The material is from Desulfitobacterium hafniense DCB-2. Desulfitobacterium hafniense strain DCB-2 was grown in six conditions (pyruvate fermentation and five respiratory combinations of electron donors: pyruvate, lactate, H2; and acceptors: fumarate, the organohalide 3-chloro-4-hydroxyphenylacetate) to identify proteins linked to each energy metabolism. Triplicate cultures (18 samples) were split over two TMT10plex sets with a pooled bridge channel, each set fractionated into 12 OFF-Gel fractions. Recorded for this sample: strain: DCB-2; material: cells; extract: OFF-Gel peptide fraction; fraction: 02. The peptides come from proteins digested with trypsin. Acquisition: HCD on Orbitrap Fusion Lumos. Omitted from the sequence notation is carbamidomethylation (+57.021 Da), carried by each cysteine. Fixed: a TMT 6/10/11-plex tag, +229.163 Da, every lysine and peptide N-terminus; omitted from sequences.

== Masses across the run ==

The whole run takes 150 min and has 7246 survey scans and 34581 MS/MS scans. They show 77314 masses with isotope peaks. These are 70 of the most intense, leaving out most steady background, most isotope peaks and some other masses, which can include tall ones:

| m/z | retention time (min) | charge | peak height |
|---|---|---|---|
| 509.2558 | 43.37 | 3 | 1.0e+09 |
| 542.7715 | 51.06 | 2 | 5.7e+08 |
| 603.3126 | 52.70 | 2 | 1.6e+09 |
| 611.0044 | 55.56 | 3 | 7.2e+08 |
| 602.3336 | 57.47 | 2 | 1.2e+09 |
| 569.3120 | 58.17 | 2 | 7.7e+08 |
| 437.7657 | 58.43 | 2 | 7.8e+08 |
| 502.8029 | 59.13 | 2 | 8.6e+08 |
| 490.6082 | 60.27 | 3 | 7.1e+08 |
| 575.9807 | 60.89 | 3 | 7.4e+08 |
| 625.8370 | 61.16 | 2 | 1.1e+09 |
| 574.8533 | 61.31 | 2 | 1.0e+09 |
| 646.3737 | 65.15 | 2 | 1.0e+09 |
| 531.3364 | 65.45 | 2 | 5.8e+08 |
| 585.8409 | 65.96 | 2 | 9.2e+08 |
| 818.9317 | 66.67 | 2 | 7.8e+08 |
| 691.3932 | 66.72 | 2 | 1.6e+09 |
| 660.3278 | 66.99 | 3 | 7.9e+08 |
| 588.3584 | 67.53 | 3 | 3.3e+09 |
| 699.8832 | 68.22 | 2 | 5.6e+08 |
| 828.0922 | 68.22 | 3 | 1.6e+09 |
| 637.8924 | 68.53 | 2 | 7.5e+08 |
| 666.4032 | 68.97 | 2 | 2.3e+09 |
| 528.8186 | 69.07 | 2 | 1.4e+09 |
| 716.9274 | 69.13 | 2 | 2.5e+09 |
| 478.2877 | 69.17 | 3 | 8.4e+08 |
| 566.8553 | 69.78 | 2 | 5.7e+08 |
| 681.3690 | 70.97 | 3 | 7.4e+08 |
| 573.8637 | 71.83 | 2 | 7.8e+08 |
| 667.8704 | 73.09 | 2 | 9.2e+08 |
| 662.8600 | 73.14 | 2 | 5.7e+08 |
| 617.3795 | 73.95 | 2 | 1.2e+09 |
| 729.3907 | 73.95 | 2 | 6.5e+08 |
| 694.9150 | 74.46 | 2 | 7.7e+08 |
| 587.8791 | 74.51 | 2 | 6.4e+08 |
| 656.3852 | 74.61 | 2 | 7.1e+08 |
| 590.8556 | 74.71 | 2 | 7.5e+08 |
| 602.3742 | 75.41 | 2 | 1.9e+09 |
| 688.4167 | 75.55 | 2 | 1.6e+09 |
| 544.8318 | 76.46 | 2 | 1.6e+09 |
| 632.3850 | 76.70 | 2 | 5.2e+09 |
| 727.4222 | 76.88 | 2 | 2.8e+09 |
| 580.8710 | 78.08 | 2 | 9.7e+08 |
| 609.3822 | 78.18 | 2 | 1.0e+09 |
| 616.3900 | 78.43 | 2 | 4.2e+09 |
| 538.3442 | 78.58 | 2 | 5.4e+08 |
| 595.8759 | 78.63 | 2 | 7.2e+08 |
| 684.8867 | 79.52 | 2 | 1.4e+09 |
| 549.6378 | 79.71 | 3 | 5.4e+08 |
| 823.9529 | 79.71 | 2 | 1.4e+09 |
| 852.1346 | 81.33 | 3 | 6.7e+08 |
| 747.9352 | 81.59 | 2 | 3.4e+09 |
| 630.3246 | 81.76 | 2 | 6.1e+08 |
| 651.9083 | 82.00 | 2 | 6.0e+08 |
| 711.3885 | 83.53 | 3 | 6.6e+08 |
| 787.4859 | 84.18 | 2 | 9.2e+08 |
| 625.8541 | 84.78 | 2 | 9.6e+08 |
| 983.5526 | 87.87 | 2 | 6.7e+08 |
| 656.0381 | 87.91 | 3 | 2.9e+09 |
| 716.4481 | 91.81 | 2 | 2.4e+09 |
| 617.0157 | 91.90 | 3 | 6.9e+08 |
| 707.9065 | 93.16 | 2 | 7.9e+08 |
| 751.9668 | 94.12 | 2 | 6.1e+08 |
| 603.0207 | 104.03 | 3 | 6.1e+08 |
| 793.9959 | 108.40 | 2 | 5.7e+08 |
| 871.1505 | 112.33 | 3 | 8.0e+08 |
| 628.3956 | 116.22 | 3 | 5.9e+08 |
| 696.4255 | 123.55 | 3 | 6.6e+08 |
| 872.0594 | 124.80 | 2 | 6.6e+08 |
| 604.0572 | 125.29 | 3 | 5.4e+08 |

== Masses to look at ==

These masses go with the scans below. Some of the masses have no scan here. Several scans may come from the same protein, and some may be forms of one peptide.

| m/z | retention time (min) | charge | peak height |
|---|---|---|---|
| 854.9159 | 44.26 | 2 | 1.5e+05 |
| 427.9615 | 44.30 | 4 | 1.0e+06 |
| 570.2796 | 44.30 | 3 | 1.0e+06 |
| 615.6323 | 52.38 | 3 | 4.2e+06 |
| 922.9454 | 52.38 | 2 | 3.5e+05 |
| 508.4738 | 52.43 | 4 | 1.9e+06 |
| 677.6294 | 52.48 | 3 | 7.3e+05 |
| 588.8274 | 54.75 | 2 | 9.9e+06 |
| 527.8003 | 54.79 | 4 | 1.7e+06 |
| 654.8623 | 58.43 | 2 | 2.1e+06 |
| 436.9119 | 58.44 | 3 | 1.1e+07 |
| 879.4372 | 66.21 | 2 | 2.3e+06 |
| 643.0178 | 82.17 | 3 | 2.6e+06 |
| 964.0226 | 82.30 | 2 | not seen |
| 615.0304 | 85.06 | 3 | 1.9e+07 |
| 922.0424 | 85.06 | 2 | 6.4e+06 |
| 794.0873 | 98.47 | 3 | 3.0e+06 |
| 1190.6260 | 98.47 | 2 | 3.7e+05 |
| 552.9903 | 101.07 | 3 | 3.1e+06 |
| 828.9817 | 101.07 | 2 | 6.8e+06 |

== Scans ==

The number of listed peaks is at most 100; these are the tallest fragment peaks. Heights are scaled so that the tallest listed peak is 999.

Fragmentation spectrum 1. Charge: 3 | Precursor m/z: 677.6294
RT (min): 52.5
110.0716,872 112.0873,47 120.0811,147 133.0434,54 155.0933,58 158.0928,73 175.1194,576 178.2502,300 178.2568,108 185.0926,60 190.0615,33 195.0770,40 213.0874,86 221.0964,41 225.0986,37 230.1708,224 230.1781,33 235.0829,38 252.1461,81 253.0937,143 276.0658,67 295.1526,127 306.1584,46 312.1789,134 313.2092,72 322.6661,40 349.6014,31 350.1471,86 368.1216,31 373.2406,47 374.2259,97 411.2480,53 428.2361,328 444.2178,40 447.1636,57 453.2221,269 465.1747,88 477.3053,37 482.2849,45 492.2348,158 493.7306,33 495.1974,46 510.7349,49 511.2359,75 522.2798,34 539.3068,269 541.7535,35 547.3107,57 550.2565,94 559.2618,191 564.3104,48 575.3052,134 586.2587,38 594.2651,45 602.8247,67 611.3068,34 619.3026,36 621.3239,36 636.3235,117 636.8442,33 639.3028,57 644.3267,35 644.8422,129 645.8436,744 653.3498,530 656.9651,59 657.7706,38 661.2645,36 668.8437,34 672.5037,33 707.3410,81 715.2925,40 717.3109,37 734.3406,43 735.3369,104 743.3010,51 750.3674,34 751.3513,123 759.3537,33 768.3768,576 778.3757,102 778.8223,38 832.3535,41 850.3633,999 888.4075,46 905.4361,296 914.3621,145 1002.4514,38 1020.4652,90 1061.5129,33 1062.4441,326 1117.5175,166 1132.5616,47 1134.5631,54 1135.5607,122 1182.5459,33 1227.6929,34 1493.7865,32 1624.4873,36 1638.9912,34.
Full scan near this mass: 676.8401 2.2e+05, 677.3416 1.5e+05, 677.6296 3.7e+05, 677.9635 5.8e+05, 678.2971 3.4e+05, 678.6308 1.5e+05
Proposed sequence: M[+15.9949]DFCDPDHDNGAVHR
How sure: 0.99
Could also be: n/a
Explained peaks: 110.0716 imm(H), 112.0873 imm(R-NH3), 120.0811 imm(F), 133.0434 imm(C(cam)), 158.0928 y1-NH3, 175.1194 y1, 185.0926 int DP-CO, 213.0874 int DP, 225.0986 int DH-CO, 230.1708 cleaved tag, 253.0937 int DH, 276.0658 int CD, 295.1526 y2-NH3, 312.1789 y2, 350.1471 int PDH, 368.1216 int DHD, 411.2480 y3, 428.2361 b2-CH4SO, 444.2178 y8-H2O 2+, 453.2221 y8 2+, 465.1747 int DPDH, 482.2849 y4, 492.2348 b2, 510.7349 y9 2+, 522.2798 y5-NH3, 539.3068 y5, 550.2565 y10-H2O 2+, 559.2618 y10 2+, 575.3052 b3-CH4SO, 611.3068 a3, 636.3235 y6-NH3, 639.3028 b3, 653.3498 y6, 735.3369 b4-CH4SO, 750.3674 y7-H2O, 751.3513 y7-NH3, 768.3768 y7, 850.3633 b5-CH4SO, 888.4075 y8-NH3, 905.4361 y8, 914.3621 b5, 1002.4514 y9-H2O, 1020.4652 y9, 1062.4441 b7-CH4SO, 1117.5175 y10

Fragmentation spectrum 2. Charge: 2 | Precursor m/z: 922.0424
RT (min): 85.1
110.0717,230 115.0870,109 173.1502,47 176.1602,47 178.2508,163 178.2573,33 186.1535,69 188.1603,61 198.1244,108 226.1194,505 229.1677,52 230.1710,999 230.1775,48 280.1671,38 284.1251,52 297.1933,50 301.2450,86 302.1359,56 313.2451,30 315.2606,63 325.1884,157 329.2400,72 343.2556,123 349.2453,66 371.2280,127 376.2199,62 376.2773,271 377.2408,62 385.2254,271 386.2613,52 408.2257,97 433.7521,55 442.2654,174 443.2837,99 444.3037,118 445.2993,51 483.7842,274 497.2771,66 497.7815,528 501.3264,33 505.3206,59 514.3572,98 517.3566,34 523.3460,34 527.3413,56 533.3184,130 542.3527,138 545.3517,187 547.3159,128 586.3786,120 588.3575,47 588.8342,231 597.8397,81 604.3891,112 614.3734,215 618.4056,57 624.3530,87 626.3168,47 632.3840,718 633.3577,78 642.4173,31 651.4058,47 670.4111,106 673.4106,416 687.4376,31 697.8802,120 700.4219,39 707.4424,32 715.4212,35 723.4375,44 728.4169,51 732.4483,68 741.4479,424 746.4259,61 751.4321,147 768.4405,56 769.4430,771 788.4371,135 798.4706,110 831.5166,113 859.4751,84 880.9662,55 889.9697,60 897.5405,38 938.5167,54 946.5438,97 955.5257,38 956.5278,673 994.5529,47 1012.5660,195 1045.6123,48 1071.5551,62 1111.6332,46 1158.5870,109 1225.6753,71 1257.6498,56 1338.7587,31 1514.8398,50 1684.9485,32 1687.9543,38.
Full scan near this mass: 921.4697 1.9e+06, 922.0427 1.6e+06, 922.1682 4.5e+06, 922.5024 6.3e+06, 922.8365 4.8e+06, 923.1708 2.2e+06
Proposed sequence: VGGVQQVDVNLEK
How sure: 0.90
Could also be: n/a
Explained peaks: 230.1710 cleaved tag, 301.2450 a1, 329.2400 b1, 376.2773 y1, 386.2613 b2, 443.2837 b3, 505.3206 y2, 514.3572 a4, 542.3527 b4, 618.4056 y3, 642.4173 a5, 670.4111 b5, 715.4212 y4-NH3, 732.4483 y4, 798.4706 b6, 831.5166 y5, 897.5405 b7, 946.5438 y6, 994.5529 b8-H2O, 1012.5660 b8, 1045.6123 y7, 1111.6332 b9, 1225.6753 b10, 1338.7587 b11, 1514.8398 y12

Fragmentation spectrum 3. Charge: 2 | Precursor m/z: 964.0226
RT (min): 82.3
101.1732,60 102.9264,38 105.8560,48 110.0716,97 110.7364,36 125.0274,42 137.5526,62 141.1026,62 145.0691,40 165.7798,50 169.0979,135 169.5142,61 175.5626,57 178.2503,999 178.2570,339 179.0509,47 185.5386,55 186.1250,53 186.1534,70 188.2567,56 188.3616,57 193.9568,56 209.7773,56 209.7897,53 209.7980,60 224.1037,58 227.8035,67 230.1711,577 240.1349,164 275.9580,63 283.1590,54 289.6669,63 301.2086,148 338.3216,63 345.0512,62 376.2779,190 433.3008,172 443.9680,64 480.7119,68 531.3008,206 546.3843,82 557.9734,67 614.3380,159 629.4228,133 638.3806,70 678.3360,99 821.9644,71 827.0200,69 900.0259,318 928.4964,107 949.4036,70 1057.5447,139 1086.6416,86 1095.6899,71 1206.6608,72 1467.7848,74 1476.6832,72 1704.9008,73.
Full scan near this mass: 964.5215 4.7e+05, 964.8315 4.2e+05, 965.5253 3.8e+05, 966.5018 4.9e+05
Proposed sequence: ATEM[+15.9949]VSQEIM[+15.9949]LGK
How sure: 0.90
Could also be: n/a
Explained peaks: 230.1711 cleaved tag, 301.2086 b1, 376.2779 y1, 433.3008 y2, 531.3008 b3, 546.3843 y3, 614.3380 b4-CH4SO, 629.4228 y4-CH4SO, 678.3360 b4, 928.4964 b7-CH4SO, 1057.5447 b8-CH4SO, 1086.6416 y8-CH4SO

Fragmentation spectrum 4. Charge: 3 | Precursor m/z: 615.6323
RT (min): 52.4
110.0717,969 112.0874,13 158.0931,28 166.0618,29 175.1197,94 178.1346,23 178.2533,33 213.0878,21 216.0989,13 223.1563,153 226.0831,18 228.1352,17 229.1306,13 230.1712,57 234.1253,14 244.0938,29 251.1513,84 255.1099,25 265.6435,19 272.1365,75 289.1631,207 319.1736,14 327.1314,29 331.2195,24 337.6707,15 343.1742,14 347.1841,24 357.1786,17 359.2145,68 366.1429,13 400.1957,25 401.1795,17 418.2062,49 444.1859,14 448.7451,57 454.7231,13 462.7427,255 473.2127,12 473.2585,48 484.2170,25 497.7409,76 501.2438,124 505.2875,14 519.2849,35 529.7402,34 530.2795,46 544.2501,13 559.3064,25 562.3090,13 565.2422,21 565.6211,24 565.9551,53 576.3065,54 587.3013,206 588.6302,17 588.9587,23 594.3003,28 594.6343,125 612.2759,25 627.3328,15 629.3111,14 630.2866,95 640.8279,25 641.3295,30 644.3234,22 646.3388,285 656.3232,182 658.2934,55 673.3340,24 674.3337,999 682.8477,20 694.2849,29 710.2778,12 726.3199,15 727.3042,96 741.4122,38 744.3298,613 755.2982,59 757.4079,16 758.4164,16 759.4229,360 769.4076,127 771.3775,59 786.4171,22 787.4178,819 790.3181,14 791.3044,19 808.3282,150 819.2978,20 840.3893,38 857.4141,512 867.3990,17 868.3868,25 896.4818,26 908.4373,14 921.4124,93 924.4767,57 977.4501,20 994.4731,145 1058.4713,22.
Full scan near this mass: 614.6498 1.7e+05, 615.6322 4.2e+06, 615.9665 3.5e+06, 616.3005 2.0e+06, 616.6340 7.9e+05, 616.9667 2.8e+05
Proposed sequence: ENGGSIHINEM[+15.9949]ENR
How sure: 0.99
Could also be: n/a
Explained peaks: 110.0717 imm(H), 112.0874 imm(R-NH3), 158.0931 y1-NH3, 175.1197 y1, 216.0989 int NE-CO, 223.1563 int IH-CO, 226.0831 int NE-H2O, 228.1352 int IN, 230.1712 cleaved tag, 244.0938 int NE, 251.1513 int IH, 272.1365 y2-NH3, 289.1631 y2, 331.2195 a1, 357.1786 int INE, 359.2145 b1, 400.1957 y3-H2O, 401.1795 y3-NH3, 418.2062 y3, 462.7427 b7 2+, 473.2585 b2, 497.7409 y8-CH4SO 2+, 501.2438 y4-CH4SO, 519.2849 b8 2+, 529.7402 y8 2+, 530.2795 b3, 559.3064 a4, 565.2422 y4, 576.3065 b9 2+, 587.3013 b4, 594.3003 parent-CH4SO 3+, 630.2866 y5-CH4SO, 640.8279 b10 2+, 641.3295 b10 2+ iso1, 646.3388 a5, 656.3232 b5-H2O, 674.3337 b5, 694.2849 y5, 744.3298 y6-CH4SO, 759.4229 a6, 769.4076 b6-H2O, 787.4178 b6, 790.3181 y6-H2O, 791.3044 y6-NH3, 808.3282 y6, 857.4141 y7-CH4SO, 896.4818 a7, 921.4124 y7, 924.4767 b7, 994.4731 y8-CH4SO, 1058.4713 y8

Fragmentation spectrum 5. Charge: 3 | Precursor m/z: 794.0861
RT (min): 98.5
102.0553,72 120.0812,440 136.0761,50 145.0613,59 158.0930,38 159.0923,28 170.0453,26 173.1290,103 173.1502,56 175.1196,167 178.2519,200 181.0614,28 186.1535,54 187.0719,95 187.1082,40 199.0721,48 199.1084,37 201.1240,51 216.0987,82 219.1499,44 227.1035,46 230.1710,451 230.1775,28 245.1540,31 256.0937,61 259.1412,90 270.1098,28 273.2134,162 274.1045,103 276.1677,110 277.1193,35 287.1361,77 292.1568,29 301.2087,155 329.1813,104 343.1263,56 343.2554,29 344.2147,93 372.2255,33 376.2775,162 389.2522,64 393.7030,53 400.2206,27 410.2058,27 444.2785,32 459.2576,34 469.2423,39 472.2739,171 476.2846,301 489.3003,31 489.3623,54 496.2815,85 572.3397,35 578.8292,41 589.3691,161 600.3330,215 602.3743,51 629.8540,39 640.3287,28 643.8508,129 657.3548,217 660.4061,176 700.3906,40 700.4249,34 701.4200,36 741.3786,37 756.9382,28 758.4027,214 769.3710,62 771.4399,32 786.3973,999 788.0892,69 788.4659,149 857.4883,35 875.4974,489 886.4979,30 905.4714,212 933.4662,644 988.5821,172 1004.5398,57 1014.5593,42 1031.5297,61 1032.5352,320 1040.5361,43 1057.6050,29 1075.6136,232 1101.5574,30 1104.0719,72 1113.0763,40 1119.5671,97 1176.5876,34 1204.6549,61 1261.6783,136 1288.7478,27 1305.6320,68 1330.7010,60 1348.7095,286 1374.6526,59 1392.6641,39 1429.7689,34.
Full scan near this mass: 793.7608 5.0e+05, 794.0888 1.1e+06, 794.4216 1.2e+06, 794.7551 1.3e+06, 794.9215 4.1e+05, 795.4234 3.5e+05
Proposed sequence: NQQGEFVSGESLSQALSITR
How sure: 0.99
Could also be: n/a
Explained peaks: 102.0553 imm(E), 120.0812 imm(F), 145.0613 int SG, 158.0930 y1-NH3, 173.1290 int SL-CO, 175.1196 y1, 187.0719 int GE, 187.1082 int VS, 201.1240 int SL, 216.0987 int SQ, 230.1710 cleaved tag, 256.0937 int SGE-H2O, 259.1412 y2-NH3, 274.1045 int SGE, 276.1677 y2, 277.1193 int EF, 287.1361 int SQA, 329.1813 int LSQ, 344.2147 b1, 372.2255 y3-NH3, 389.2522 y3, 400.2206 int LSQA, 444.2785 a2, 459.2576 y4-NH3, 472.2739 b2, 476.2846 y4, 572.3397 a3, 589.3691 y5, 600.3330 b3, 640.3287 b4-NH3, 657.3548 b4, 660.4061 y6, 758.4027 a5, 769.3710 b5-NH3, 771.4399 y7-NH3, 786.3973 b5, 788.4659 y7, 857.4883 y8-H2O, 875.4974 y8, 905.4714 a6, 933.4662 b6, 988.5821 y9, 1004.5398 a7, 1032.5352 b7, 1057.6050 y10-H2O, 1075.6136 y10, 1101.5574 b8-H2O, 1119.5671 b8, 1176.5876 b9, 1204.6549 y11, 1261.6783 y12, 1305.6320 b10, 1330.7010 y13-H2O, 1348.7095 y13, 1374.6526 b11-H2O, 1392.6641 b11, 1429.7689 y14-H2O

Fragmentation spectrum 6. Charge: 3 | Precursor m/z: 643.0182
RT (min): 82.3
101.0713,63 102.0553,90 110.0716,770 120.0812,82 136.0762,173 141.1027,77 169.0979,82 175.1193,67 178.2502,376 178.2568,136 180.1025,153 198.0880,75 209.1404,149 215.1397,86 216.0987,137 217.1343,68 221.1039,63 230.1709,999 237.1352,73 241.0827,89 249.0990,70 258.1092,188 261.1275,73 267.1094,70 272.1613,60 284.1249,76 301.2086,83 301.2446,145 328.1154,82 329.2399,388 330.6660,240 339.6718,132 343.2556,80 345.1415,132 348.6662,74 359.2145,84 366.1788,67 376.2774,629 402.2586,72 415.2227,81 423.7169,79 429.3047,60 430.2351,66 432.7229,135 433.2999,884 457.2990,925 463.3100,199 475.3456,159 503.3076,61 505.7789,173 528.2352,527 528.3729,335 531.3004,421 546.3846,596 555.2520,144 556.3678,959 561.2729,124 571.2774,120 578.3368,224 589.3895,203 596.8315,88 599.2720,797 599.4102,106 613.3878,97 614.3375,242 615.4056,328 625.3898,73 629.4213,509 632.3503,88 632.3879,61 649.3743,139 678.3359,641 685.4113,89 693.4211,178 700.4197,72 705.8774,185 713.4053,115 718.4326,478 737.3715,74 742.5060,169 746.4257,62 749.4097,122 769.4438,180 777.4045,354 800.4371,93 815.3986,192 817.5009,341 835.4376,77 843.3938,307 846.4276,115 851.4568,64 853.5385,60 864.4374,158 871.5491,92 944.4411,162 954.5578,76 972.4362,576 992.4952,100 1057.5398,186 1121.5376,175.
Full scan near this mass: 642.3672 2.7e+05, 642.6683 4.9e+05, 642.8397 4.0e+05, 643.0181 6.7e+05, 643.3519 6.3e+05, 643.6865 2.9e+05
The same neutral mass as scan 3, in a different charge state and at about the same time. Shared peaks include that scan's b1, b3, b4, y1, y2 and y3.
Proposed sequence: ATEM[+15.9949]VSQEIM[+15.9949]LGK
How sure: 0.99
Could also be: n/a
Explained peaks: 101.0713 imm(Q), 102.0553 imm(E), 230.1709 cleaved tag, 301.2086 b1, 345.1415 int SQE, 376.2774 y1, 402.2586 b2, 433.2999 y2, 503.3076 a3, 528.3729 y3-H2O, 531.3004 b3, 546.3846 y3, 614.3375 b4-CH4SO, 629.4213 y4-CH4SO, 678.3359 b4, 693.4211 y4, 713.4053 b5-CH4SO, 742.5060 y5-CH4SO, 749.4097 a5, 777.4045 b5, 800.4371 b6-CH4SO, 846.4276 b6-H2O, 864.4374 b6, 871.5491 y6-CH4SO, 992.4952 b7, 1057.5398 b8-CH4SO, 1121.5376 b8

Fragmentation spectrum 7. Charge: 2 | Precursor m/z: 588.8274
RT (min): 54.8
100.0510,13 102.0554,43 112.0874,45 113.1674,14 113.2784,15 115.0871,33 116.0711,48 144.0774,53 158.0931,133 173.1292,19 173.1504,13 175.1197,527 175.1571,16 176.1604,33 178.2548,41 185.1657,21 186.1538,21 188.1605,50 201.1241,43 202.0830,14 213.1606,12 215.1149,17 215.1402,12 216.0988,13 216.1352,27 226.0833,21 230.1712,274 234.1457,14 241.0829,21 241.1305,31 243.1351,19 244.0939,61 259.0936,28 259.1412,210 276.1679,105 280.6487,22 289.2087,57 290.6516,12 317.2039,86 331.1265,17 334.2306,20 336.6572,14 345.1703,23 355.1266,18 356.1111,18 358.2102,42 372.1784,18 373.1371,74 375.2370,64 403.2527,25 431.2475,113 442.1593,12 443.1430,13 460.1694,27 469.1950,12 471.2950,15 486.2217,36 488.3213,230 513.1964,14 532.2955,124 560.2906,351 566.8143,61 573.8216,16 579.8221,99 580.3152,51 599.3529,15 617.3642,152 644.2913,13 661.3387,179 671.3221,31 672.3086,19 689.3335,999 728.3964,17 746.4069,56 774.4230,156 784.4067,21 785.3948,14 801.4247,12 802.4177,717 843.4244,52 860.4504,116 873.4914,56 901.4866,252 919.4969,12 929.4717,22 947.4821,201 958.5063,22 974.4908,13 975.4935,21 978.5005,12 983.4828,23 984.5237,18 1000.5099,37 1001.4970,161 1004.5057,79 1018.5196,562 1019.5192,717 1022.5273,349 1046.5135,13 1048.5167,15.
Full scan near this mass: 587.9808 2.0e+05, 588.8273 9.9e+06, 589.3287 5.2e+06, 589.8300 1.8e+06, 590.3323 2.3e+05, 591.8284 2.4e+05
Proposed sequence: SNEELVTR
How sure: 0.99
Could also be: n/a
Explained peaks: 102.0554 imm(E), 112.0874 imm(R-NH3), 158.0931 y1-NH3, 173.1292 int VT-CO, 175.1197 y1, 185.1657 int LV-CO, 201.1241 int VT, 213.1606 int LV, 215.1402 int EL-CO, 216.0988 int NE-CO, 226.0833 int NE-H2O, 230.1712 cleaved tag, 241.0829 int EE-H2O, 243.1351 int EL, 244.0939 int NE, 259.0936 int EE, 259.1412 y2-NH3, 276.1679 y2, 289.2087 a1, 317.2039 b1, 355.1266 int NEE-H2O, 358.2102 y3-NH3, 372.1784 int EEL, 373.1371 int NEE, 375.2370 y3, 403.2527 a2, 431.2475 b2, 471.2950 y4-NH3, 486.2217 int NEEL, 488.3213 y4, 532.2955 a3, 560.2906 b3, 579.8221 parent-H2O 2+, 580.3152 parent-NH3 2+, 599.3529 y5-H2O, 617.3642 y5, 661.3387 a4, 671.3221 b4-H2O, 672.3086 b4-NH3, 689.3335 b4, 728.3964 y6-H2O, 746.4069 y6, 774.4230 a5, 784.4067 b5-H2O, 785.3948 b5-NH3, 802.4177 b5, 843.4244 y7-NH3, 860.4504 y7, 873.4914 a6, 901.4866 b6, 984.5237 b7-H2O

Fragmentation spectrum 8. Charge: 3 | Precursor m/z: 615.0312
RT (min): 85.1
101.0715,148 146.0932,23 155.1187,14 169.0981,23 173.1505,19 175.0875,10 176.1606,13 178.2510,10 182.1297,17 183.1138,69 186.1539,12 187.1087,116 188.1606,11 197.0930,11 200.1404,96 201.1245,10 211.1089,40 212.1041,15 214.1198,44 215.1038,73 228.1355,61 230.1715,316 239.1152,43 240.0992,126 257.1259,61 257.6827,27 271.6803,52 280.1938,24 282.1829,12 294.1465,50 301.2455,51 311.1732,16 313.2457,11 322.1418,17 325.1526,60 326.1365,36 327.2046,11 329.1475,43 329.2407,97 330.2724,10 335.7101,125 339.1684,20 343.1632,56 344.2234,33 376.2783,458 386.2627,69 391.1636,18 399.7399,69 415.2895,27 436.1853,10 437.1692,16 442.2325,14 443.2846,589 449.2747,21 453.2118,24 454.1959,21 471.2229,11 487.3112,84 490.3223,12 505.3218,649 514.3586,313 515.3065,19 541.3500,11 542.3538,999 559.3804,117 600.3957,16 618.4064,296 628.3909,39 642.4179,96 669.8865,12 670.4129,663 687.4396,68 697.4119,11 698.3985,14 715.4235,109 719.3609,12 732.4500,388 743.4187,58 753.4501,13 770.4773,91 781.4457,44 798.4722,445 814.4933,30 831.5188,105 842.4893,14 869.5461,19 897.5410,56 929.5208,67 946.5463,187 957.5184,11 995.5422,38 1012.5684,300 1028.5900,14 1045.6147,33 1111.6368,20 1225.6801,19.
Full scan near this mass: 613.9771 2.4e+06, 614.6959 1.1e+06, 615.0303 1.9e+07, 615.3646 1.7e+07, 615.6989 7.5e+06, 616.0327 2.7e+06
The same neutral mass as scan 2, in a different charge state and at about the same time. The peaks in common include scan 2's b10, y1, y2, y3, y4, y5, y6 and y7.
Proposed sequence: VGGVQQVDVNLEK
How sure: 0.99
Could also be: n/a
Explained peaks: 101.0715 imm(Q), 187.1087 int VD-CO, 200.1404 int VQ-CO, 214.1198 int VN, 215.1038 int VD, 228.1355 int VQ, 230.1715 cleaved tag, 257.1259 int QQ, 301.2455 a1, 327.2046 int VNL, 329.1475 int DVN, 329.2407 b1, 343.1632 int QVD, 376.2783 y1, 386.2627 b2, 415.2895 a3, 442.2325 int QVDV, 443.2846 b3, 471.2229 int QQVD, 487.3112 y2-H2O, 505.3218 y2, 514.3586 a4, 542.3538 b4, 600.3957 y3-H2O, 618.4064 y3, 642.4179 a5, 670.4129 b5, 715.4235 y4-NH3, 732.4500 y4, 770.4773 a6, 781.4457 b6-NH3, 798.4722 b6, 814.4933 y5-NH3, 831.5188 y5, 869.5461 a7, 897.5410 b7, 929.5208 y6-NH3, 946.5463 y6, 995.5422 b8-NH3, 1012.5684 b8, 1028.5900 y7-NH3, 1045.6147 y7, 1111.6368 b9, 1225.6801 b10

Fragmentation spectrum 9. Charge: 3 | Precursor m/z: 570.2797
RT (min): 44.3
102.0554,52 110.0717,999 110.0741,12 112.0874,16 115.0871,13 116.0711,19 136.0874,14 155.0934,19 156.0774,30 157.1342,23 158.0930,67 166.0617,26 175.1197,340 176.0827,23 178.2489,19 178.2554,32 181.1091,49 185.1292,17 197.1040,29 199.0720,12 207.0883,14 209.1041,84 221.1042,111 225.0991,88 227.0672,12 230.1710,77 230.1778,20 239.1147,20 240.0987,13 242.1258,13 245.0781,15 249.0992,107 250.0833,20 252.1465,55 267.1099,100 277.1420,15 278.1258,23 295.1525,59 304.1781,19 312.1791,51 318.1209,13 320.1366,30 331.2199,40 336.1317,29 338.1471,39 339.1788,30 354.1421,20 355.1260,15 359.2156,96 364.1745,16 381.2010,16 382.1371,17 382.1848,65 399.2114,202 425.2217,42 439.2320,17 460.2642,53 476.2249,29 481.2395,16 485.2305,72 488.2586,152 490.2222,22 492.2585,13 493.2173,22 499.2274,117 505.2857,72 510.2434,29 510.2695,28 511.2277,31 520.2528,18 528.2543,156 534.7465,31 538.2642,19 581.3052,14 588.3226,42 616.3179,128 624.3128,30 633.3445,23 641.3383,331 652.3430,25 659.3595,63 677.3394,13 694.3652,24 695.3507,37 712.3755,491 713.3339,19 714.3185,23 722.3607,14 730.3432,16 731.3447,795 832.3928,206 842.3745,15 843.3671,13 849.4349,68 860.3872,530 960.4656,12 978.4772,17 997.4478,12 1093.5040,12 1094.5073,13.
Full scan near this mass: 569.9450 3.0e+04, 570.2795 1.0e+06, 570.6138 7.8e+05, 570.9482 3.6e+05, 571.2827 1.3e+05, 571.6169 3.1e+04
Proposed sequence: EEQDEHALESHR
How sure: 0.99
Could also be: n/a
Explained peaks: 102.0554 imm(E), 110.0717 imm(H), 112.0874 imm(R-NH3), 157.1342 int AL-CO, 158.0930 y1-NH3, 175.1197 y1, 181.1091 int HA-CO, 185.1292 int AL, 197.1040 int SH-CO, 207.0883 int SH-H2O, 209.1041 int HA, 225.0991 int SH, 227.0672 int DE-H2O, 230.1710 cleaved tag, 239.1147 int EH-CO, 245.0781 int DE, 249.0992 int EH-H2O, 267.1099 int EH, 295.1525 y2-NH3, 312.1791 y2, 320.1366 int EHA-H2O, 331.2199 a1, 336.1317 int ESH-H2O, 338.1471 int EHA, 354.1421 int ESH, 359.2156 b1, 381.2010 y3-H2O, 382.1371 int DEH, 382.1848 y3-NH3, 399.2114 y3, 425.2217 y7 2+, 460.2642 a2, 488.2586 b2, 490.2222 b6-H2O 2+, 499.2274 b6 2+, 510.2434 y4-H2O, 511.2277 y4-NH3, 528.2543 y4, 534.7465 b7 2+, 588.3226 a3, 616.3179 b3, 624.3128 y5-NH3, 641.3383 y5, 694.3652 y6-H2O, 695.3507 y6-NH3, 712.3755 y6, 713.3339 b4-H2O, 714.3185 b4-NH3, 731.3447 b4, 832.3928 a5, 842.3745 b5-H2O, 843.3671 b5-NH3, 849.4349 y7, 860.3872 b5, 960.4656 y8-H2O, 978.4772 y8, 997.4478 b6, 1093.5040 y9, 1094.5073 y9 iso1

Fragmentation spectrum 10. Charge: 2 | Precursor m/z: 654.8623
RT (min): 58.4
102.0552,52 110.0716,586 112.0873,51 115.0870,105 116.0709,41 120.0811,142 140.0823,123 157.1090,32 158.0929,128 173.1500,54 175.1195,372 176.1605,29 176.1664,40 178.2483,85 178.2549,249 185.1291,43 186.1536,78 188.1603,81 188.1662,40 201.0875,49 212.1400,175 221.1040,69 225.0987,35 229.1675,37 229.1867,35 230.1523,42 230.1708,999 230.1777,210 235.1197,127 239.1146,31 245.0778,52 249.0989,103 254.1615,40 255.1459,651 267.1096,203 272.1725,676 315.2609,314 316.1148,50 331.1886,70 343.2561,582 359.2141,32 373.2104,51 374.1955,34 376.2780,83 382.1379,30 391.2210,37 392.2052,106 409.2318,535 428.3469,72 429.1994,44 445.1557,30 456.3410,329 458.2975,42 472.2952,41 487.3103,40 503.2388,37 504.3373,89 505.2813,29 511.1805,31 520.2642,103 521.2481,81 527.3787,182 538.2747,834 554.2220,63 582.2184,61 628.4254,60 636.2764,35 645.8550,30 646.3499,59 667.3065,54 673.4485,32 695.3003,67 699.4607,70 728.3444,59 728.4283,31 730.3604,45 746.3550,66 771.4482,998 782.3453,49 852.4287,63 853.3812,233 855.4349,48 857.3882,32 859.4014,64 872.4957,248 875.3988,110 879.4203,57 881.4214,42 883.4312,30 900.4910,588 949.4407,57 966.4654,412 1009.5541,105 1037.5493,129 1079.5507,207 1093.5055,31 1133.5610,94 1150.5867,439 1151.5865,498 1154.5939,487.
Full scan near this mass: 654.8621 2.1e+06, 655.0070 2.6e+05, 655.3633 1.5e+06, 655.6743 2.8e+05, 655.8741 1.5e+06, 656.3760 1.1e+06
Proposed sequence: LIAEDEHPR
How sure: 0.99
Could also be: n/a
Explained peaks: 102.0552 imm(E), 110.0716 imm(H), 112.0873 imm(R-NH3), 157.1090 y1-H2O, 158.0929 y1-NH3, 175.1195 y1, 185.1291 int IA, 201.0875 int AE, 230.1708 cleaved tag, 235.1197 int HP, 239.1146 int EH-CO, 245.0778 int ED, 249.0989 int EH-H2O, 254.1615 y2-H2O, 255.1459 y2-NH3, 267.1096 int EH, 272.1725 y2, 315.2609 a1, 316.1148 int AED, 343.2561 b1, 382.1379 int DEH, 391.2210 y3-H2O, 392.2052 y3-NH3, 409.2318 y3, 428.3469 a2, 429.1994 int IAED, 445.1557 int AEDE, 456.3410 b2, 511.1805 int EDEH, 520.2642 y4-H2O, 521.2481 y4-NH3, 527.3787 b3, 538.2747 y4, 636.2764 y5-NH3, 645.8550 parent-H2O 2+, 646.3499 parent-NH3 2+, 771.4482 b5, 782.3453 y6, 853.3812 y7, 872.4957 a6, 900.4910 b6, 949.4407 y8-NH3, 966.4654 y8, 1009.5541 a7, 1037.5493 b7

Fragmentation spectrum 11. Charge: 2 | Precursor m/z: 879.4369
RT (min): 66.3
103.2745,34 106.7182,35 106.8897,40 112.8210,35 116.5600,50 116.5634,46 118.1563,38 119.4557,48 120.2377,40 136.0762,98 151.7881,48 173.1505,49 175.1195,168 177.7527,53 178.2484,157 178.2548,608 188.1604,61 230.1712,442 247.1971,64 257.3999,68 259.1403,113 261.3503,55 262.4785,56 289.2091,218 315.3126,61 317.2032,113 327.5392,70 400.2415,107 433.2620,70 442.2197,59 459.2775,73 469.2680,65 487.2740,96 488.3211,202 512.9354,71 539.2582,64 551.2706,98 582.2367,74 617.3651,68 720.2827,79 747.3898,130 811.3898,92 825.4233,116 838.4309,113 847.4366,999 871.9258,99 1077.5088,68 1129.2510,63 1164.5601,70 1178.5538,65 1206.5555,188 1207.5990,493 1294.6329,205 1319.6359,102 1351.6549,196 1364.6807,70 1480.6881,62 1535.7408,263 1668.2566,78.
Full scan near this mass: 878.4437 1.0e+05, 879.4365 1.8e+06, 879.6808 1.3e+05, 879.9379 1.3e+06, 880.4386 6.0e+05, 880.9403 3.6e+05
Compared with scan 7, this peptide measures about 581.22 Da heavier. Shared peaks include scan 7's b1, y1, y4 and y5.
Proposed sequence: SM[+15.9949]SPYSNEELVTR
How sure: 0.99
Could also be: n/a
Explained peaks: 136.0762 imm(Y), 175.1195 y1, 230.1712 cleaved tag, 259.1403 y2-NH3, 289.2091 a1, 317.2032 b1, 400.2415 b2-CH4SO, 487.2740 b3-CH4SO, 488.3211 y4, 551.2706 b3, 617.3651 y5, 720.2827 int PYSNEE, 747.3898 b5-CH4SO, 811.3898 b5, 847.4366 parent-CH4SO 2+, 1077.5088 b8-CH4SO, 1206.5555 b9-CH4SO, 1207.5990 y10, 1294.6329 y11, 1319.6359 b10-CH4SO

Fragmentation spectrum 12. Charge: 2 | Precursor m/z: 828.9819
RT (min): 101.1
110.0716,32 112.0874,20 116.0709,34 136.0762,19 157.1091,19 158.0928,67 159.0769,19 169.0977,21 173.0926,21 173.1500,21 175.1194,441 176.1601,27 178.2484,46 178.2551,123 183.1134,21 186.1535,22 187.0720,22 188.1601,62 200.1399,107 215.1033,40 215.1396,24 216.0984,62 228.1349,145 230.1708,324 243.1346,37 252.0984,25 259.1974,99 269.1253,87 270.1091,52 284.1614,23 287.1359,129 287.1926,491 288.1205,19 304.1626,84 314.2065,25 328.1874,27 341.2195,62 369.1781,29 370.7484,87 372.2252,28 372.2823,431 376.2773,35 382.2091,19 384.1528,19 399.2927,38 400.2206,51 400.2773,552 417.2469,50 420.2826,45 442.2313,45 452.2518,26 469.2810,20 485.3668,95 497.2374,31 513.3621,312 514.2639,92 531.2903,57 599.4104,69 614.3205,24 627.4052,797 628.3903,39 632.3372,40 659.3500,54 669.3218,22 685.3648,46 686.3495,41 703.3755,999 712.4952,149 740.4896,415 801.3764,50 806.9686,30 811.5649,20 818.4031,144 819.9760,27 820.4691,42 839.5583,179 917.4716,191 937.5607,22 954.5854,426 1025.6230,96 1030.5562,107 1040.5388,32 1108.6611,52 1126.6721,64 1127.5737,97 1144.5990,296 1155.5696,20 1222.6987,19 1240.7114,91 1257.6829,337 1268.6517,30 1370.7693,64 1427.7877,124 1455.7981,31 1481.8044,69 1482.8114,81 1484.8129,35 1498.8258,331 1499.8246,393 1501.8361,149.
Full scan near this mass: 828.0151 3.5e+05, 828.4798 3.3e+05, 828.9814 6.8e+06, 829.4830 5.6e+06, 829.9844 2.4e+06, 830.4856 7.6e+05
Proposed sequence: GIINIVDATNIER
How sure: 0.99
Could also be: n/a
Explained peaks: 112.0874 imm(R-NH3), 157.1091 y1-H2O, 158.0928 y1-NH3, 159.0769 int DA-CO, 173.0926 int AT, 175.1194 y1, 187.0720 int DA, 200.1399 int IN-CO, 215.1033 int VD, 215.1396 int IE-CO, 216.0984 int TN, 228.1349 int IN, 230.1708 cleaved tag, 243.1346 int IE, 259.1974 a1, 270.1091 int DAT-H2O, 287.1359 y2-NH3, 287.1926 b1, 288.1205 int DAT, 304.1626 y2, 328.1874 int IVD, 341.2195 int IIN, 372.2823 a2, 400.2206 y3-NH3, 400.2773 b2, 417.2469 y3, 442.2313 int NIVD, 485.3668 a3, 513.3621 b3, 514.2639 y4-NH3, 531.2903 y4, 599.4104 a4, 627.4052 b4, 632.3372 y5, 685.3648 y6-H2O, 686.3495 y6-NH3, 703.3755 y6, 712.4952 a5, 740.4896 b5, 801.3764 y7-NH3, 811.5649 a6, 818.4031 y7, 819.9760 parent-H2O 2+, 820.4691 parent-NH3 2+, 839.5583 b6, 917.4716 y8, 937.5607 b7-NH3, 954.5854 b7, 1025.6230 b8, 1030.5562 y9, 1108.6611 b9-H2O, 1126.6721 b9, 1127.5737 y10-NH3, 1144.5990 y10, 1222.6987 b10-H2O, 1240.7114 b10, 1257.6829 y11, 1370.7693 y12

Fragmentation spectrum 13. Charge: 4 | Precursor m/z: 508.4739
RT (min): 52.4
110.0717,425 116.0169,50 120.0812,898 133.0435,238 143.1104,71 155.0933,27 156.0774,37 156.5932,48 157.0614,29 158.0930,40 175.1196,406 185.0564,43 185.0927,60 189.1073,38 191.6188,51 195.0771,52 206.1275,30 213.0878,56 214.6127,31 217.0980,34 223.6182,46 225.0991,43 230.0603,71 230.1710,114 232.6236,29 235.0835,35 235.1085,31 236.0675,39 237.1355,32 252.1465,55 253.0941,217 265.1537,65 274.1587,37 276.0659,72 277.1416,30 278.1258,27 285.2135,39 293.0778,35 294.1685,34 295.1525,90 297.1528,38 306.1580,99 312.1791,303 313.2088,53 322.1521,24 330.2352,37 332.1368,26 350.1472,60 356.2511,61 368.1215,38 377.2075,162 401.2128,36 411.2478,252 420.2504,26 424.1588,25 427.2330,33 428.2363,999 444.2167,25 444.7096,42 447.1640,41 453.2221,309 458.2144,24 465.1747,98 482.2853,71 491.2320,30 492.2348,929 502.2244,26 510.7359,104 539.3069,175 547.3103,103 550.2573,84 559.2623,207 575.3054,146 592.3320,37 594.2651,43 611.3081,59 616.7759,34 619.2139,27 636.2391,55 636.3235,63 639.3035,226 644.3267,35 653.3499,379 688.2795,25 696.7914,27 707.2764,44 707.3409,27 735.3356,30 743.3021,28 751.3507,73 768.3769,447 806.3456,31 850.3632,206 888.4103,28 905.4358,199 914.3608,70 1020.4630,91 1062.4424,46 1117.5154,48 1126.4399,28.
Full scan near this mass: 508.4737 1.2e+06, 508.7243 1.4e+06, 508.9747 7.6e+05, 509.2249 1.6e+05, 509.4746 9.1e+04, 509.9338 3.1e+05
The same neutral mass as scan 1, at another charge and at about the same time. Recurring here: scan 1's y6, y7, y8, y8 2+, y9, y9 2+, y10 and y10 2+.
Proposed sequence: M[+15.9949]DFCDPDHDNGAVHR
How sure: 0.99
Could also be: n/a
Explained peaks: 110.0717 imm(H), 120.0812 imm(F), 133.0435 imm(C(cam)), 156.5932 y2 2+, 158.0930 y1-NH3, 175.1196 y1, 185.0927 int DP-CO, 206.1275 y3 2+, 213.0878 int DP, 225.0991 int DH-CO, 230.1710 cleaved tag, 237.1355 int VH, 253.0941 int DH, 276.0659 int CD, 294.1685 y2-H2O, 295.1525 y2-NH3, 312.1791 y2, 350.1472 int PDH, 368.1215 int DHD, 377.2075 b1, 411.2478 y3, 424.1588 int HDNG, 428.2363 b2-CH4SO, 444.2167 y8-H2O 2+, 444.7096 y8-NH3 2+, 453.2221 y8 2+, 465.1747 int DPDH, 482.2853 y4, 492.2348 b2, 502.2244 y9-NH3 2+, 510.7359 y9 2+, 539.3069 y5, 550.2573 y10-H2O 2+, 559.2623 y10 2+, 575.3054 b3-CH4SO, 611.3081 a3, 616.7759 y11 2+, 636.2391 int PDHDNG, 636.3235 y6-NH3, 639.3035 b3, 653.3499 y6, 688.2795 y12-NH3 2+, 696.7914 y12 2+, 735.3356 b4-CH4SO, 751.3507 y7-NH3, 768.3769 y7, 850.3632 b5-CH4SO, 888.4103 y8-NH3, 905.4358 y8, 914.3608 b5, 1020.4630 y9, 1062.4424 b7-CH4SO, 1117.5154 y10, 1126.4399 b7

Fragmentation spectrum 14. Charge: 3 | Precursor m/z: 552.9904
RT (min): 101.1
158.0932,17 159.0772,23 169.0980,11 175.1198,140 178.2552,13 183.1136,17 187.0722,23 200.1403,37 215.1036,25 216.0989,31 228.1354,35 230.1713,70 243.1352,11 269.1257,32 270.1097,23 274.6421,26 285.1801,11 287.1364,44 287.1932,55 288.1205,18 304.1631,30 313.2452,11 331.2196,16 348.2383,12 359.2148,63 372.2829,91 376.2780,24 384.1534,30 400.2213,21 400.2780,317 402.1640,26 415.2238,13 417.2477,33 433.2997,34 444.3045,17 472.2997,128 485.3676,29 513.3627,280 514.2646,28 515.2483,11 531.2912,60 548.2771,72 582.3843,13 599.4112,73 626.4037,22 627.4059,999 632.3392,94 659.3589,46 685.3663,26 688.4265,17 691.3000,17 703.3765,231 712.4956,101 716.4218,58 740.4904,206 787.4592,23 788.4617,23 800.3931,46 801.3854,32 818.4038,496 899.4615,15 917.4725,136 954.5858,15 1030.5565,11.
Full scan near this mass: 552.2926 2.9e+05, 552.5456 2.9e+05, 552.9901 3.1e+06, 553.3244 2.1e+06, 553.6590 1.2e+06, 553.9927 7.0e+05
Same neutral mass as scan 12, in a different charge state and at about the same time. The peaks in common include that scan's y2, y3, y4, y5, y6, y7, y8 and y9.
Proposed sequence: GIINIVDATNIER
How sure: 0.99
Could also be: n/a
Explained peaks: 158.0932 y1-NH3, 159.0772 int DA-CO, 175.1198 y1, 187.0722 int DA, 200.1403 int IN-CO, 215.1036 int VD, 216.0989 int TN, 228.1354 int IN, 230.1713 cleaved tag, 243.1352 int IE, 270.1097 int DAT-H2O, 287.1364 y2-NH3, 287.1932 b1, 288.1205 int DAT, 304.1631 y2, 372.2829 a2, 400.2213 y3-NH3, 400.2780 b2, 402.1640 int DATN, 417.2477 y3, 485.3676 a3, 513.3627 b3, 514.2646 y4-NH3, 531.2912 y4, 599.4112 a4, 627.4059 b4, 632.3392 y5, 685.3663 y6-H2O, 703.3765 y6, 712.4956 a5, 740.4904 b5, 800.3931 y7-H2O, 801.3854 y7-NH3, 818.4038 y7, 899.4615 y8-H2O, 917.4725 y8, 954.5858 b7, 1030.5565 y9

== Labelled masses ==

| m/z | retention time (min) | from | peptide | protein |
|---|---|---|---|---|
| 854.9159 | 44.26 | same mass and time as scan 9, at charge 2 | EEQDEHALESHR | Acetyl-CoA acetyltransferase (B8FQA2) |
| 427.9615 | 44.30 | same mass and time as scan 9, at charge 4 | EEQDEHALESHR | Acetyl-CoA acetyltransferase (B8FQA2) |
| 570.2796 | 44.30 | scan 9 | EEQDEHALESHR | Acetyl-CoA acetyltransferase (B8FQA2) |
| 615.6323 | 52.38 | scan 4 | ENGGSIHINEM[+15.9949]ENR | Ferrous iron transport protein B (B8G0U1) |
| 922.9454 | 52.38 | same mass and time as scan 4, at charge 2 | ENGGSIHINEM[+15.9949]ENR | Ferrous iron transport protein B (B8G0U1) |
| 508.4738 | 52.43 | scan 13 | M[+15.9949]DFCDPDHDNGAVHR | Ferrous iron transport protein B (B8G0U1) |
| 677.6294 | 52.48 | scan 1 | M[+15.9949]DFCDPDHDNGAVHR | Ferrous iron transport protein B (B8G0U1) |
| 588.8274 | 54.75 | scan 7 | SNEELVTR | Ferrous iron transport protein B (B8G0U1) |
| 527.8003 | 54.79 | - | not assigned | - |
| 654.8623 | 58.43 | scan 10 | LIAEDEHPR | Acetyl-CoA acetyltransferase (B8FQA2) |
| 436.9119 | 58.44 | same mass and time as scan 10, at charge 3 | LIAEDEHPR | Acetyl-CoA acetyltransferase (B8FQA2) |
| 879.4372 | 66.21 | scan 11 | SM[+15.9949]SPYSNEELVTR | Ferrous iron transport protein B (B8G0U1) |
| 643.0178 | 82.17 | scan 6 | ATEM[+15.9949]VSQEIM[+15.9949]LGK | Acetyl-CoA acetyltransferase (B8FQA2) |
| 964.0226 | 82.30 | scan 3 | ATEM[+15.9949]VSQEIM[+15.9949]LGK | Acetyl-CoA acetyltransferase (B8FQA2) |
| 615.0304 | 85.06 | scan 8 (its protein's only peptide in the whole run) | VGGVQQVDVNLEK | Copper ion binding protein (B8FRI2) (rests on one peptide) |
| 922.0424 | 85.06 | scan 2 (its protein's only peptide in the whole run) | VGGVQQVDVNLEK | Copper ion binding protein (B8FRI2) (rests on one peptide) |
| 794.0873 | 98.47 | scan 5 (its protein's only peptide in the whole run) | NQQGEFVSGESLSQALSITR | birA (rests on one peptide) |
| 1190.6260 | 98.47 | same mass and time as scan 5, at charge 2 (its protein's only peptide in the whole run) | NQQGEFVSGESLSQALSITR | birA (rests on one peptide) |
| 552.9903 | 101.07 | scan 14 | GIINIVDATNIER | Ferrous iron transport protein B (B8G0U1) |
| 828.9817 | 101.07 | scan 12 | GIINIVDATNIER | Ferrous iron transport protein B (B8G0U1) |

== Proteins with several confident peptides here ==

- Scans 1, 4, 7, 11, 12, 13 and 14: 5 peptides of Ferrous iron transport protein B (Dhaf_0292, B8G0U1). These scans cover residues 173-185, 195-207, 234-247 and 283-297 of its 784 residues.
- Scans 3, 6, 9 and 10: 3 peptides of Acetyl-CoA acetyltransferase (Dhaf_3545, B8FQA2). These scans cover residues 94-106, 173-184 and 212-220 of its 393 residues.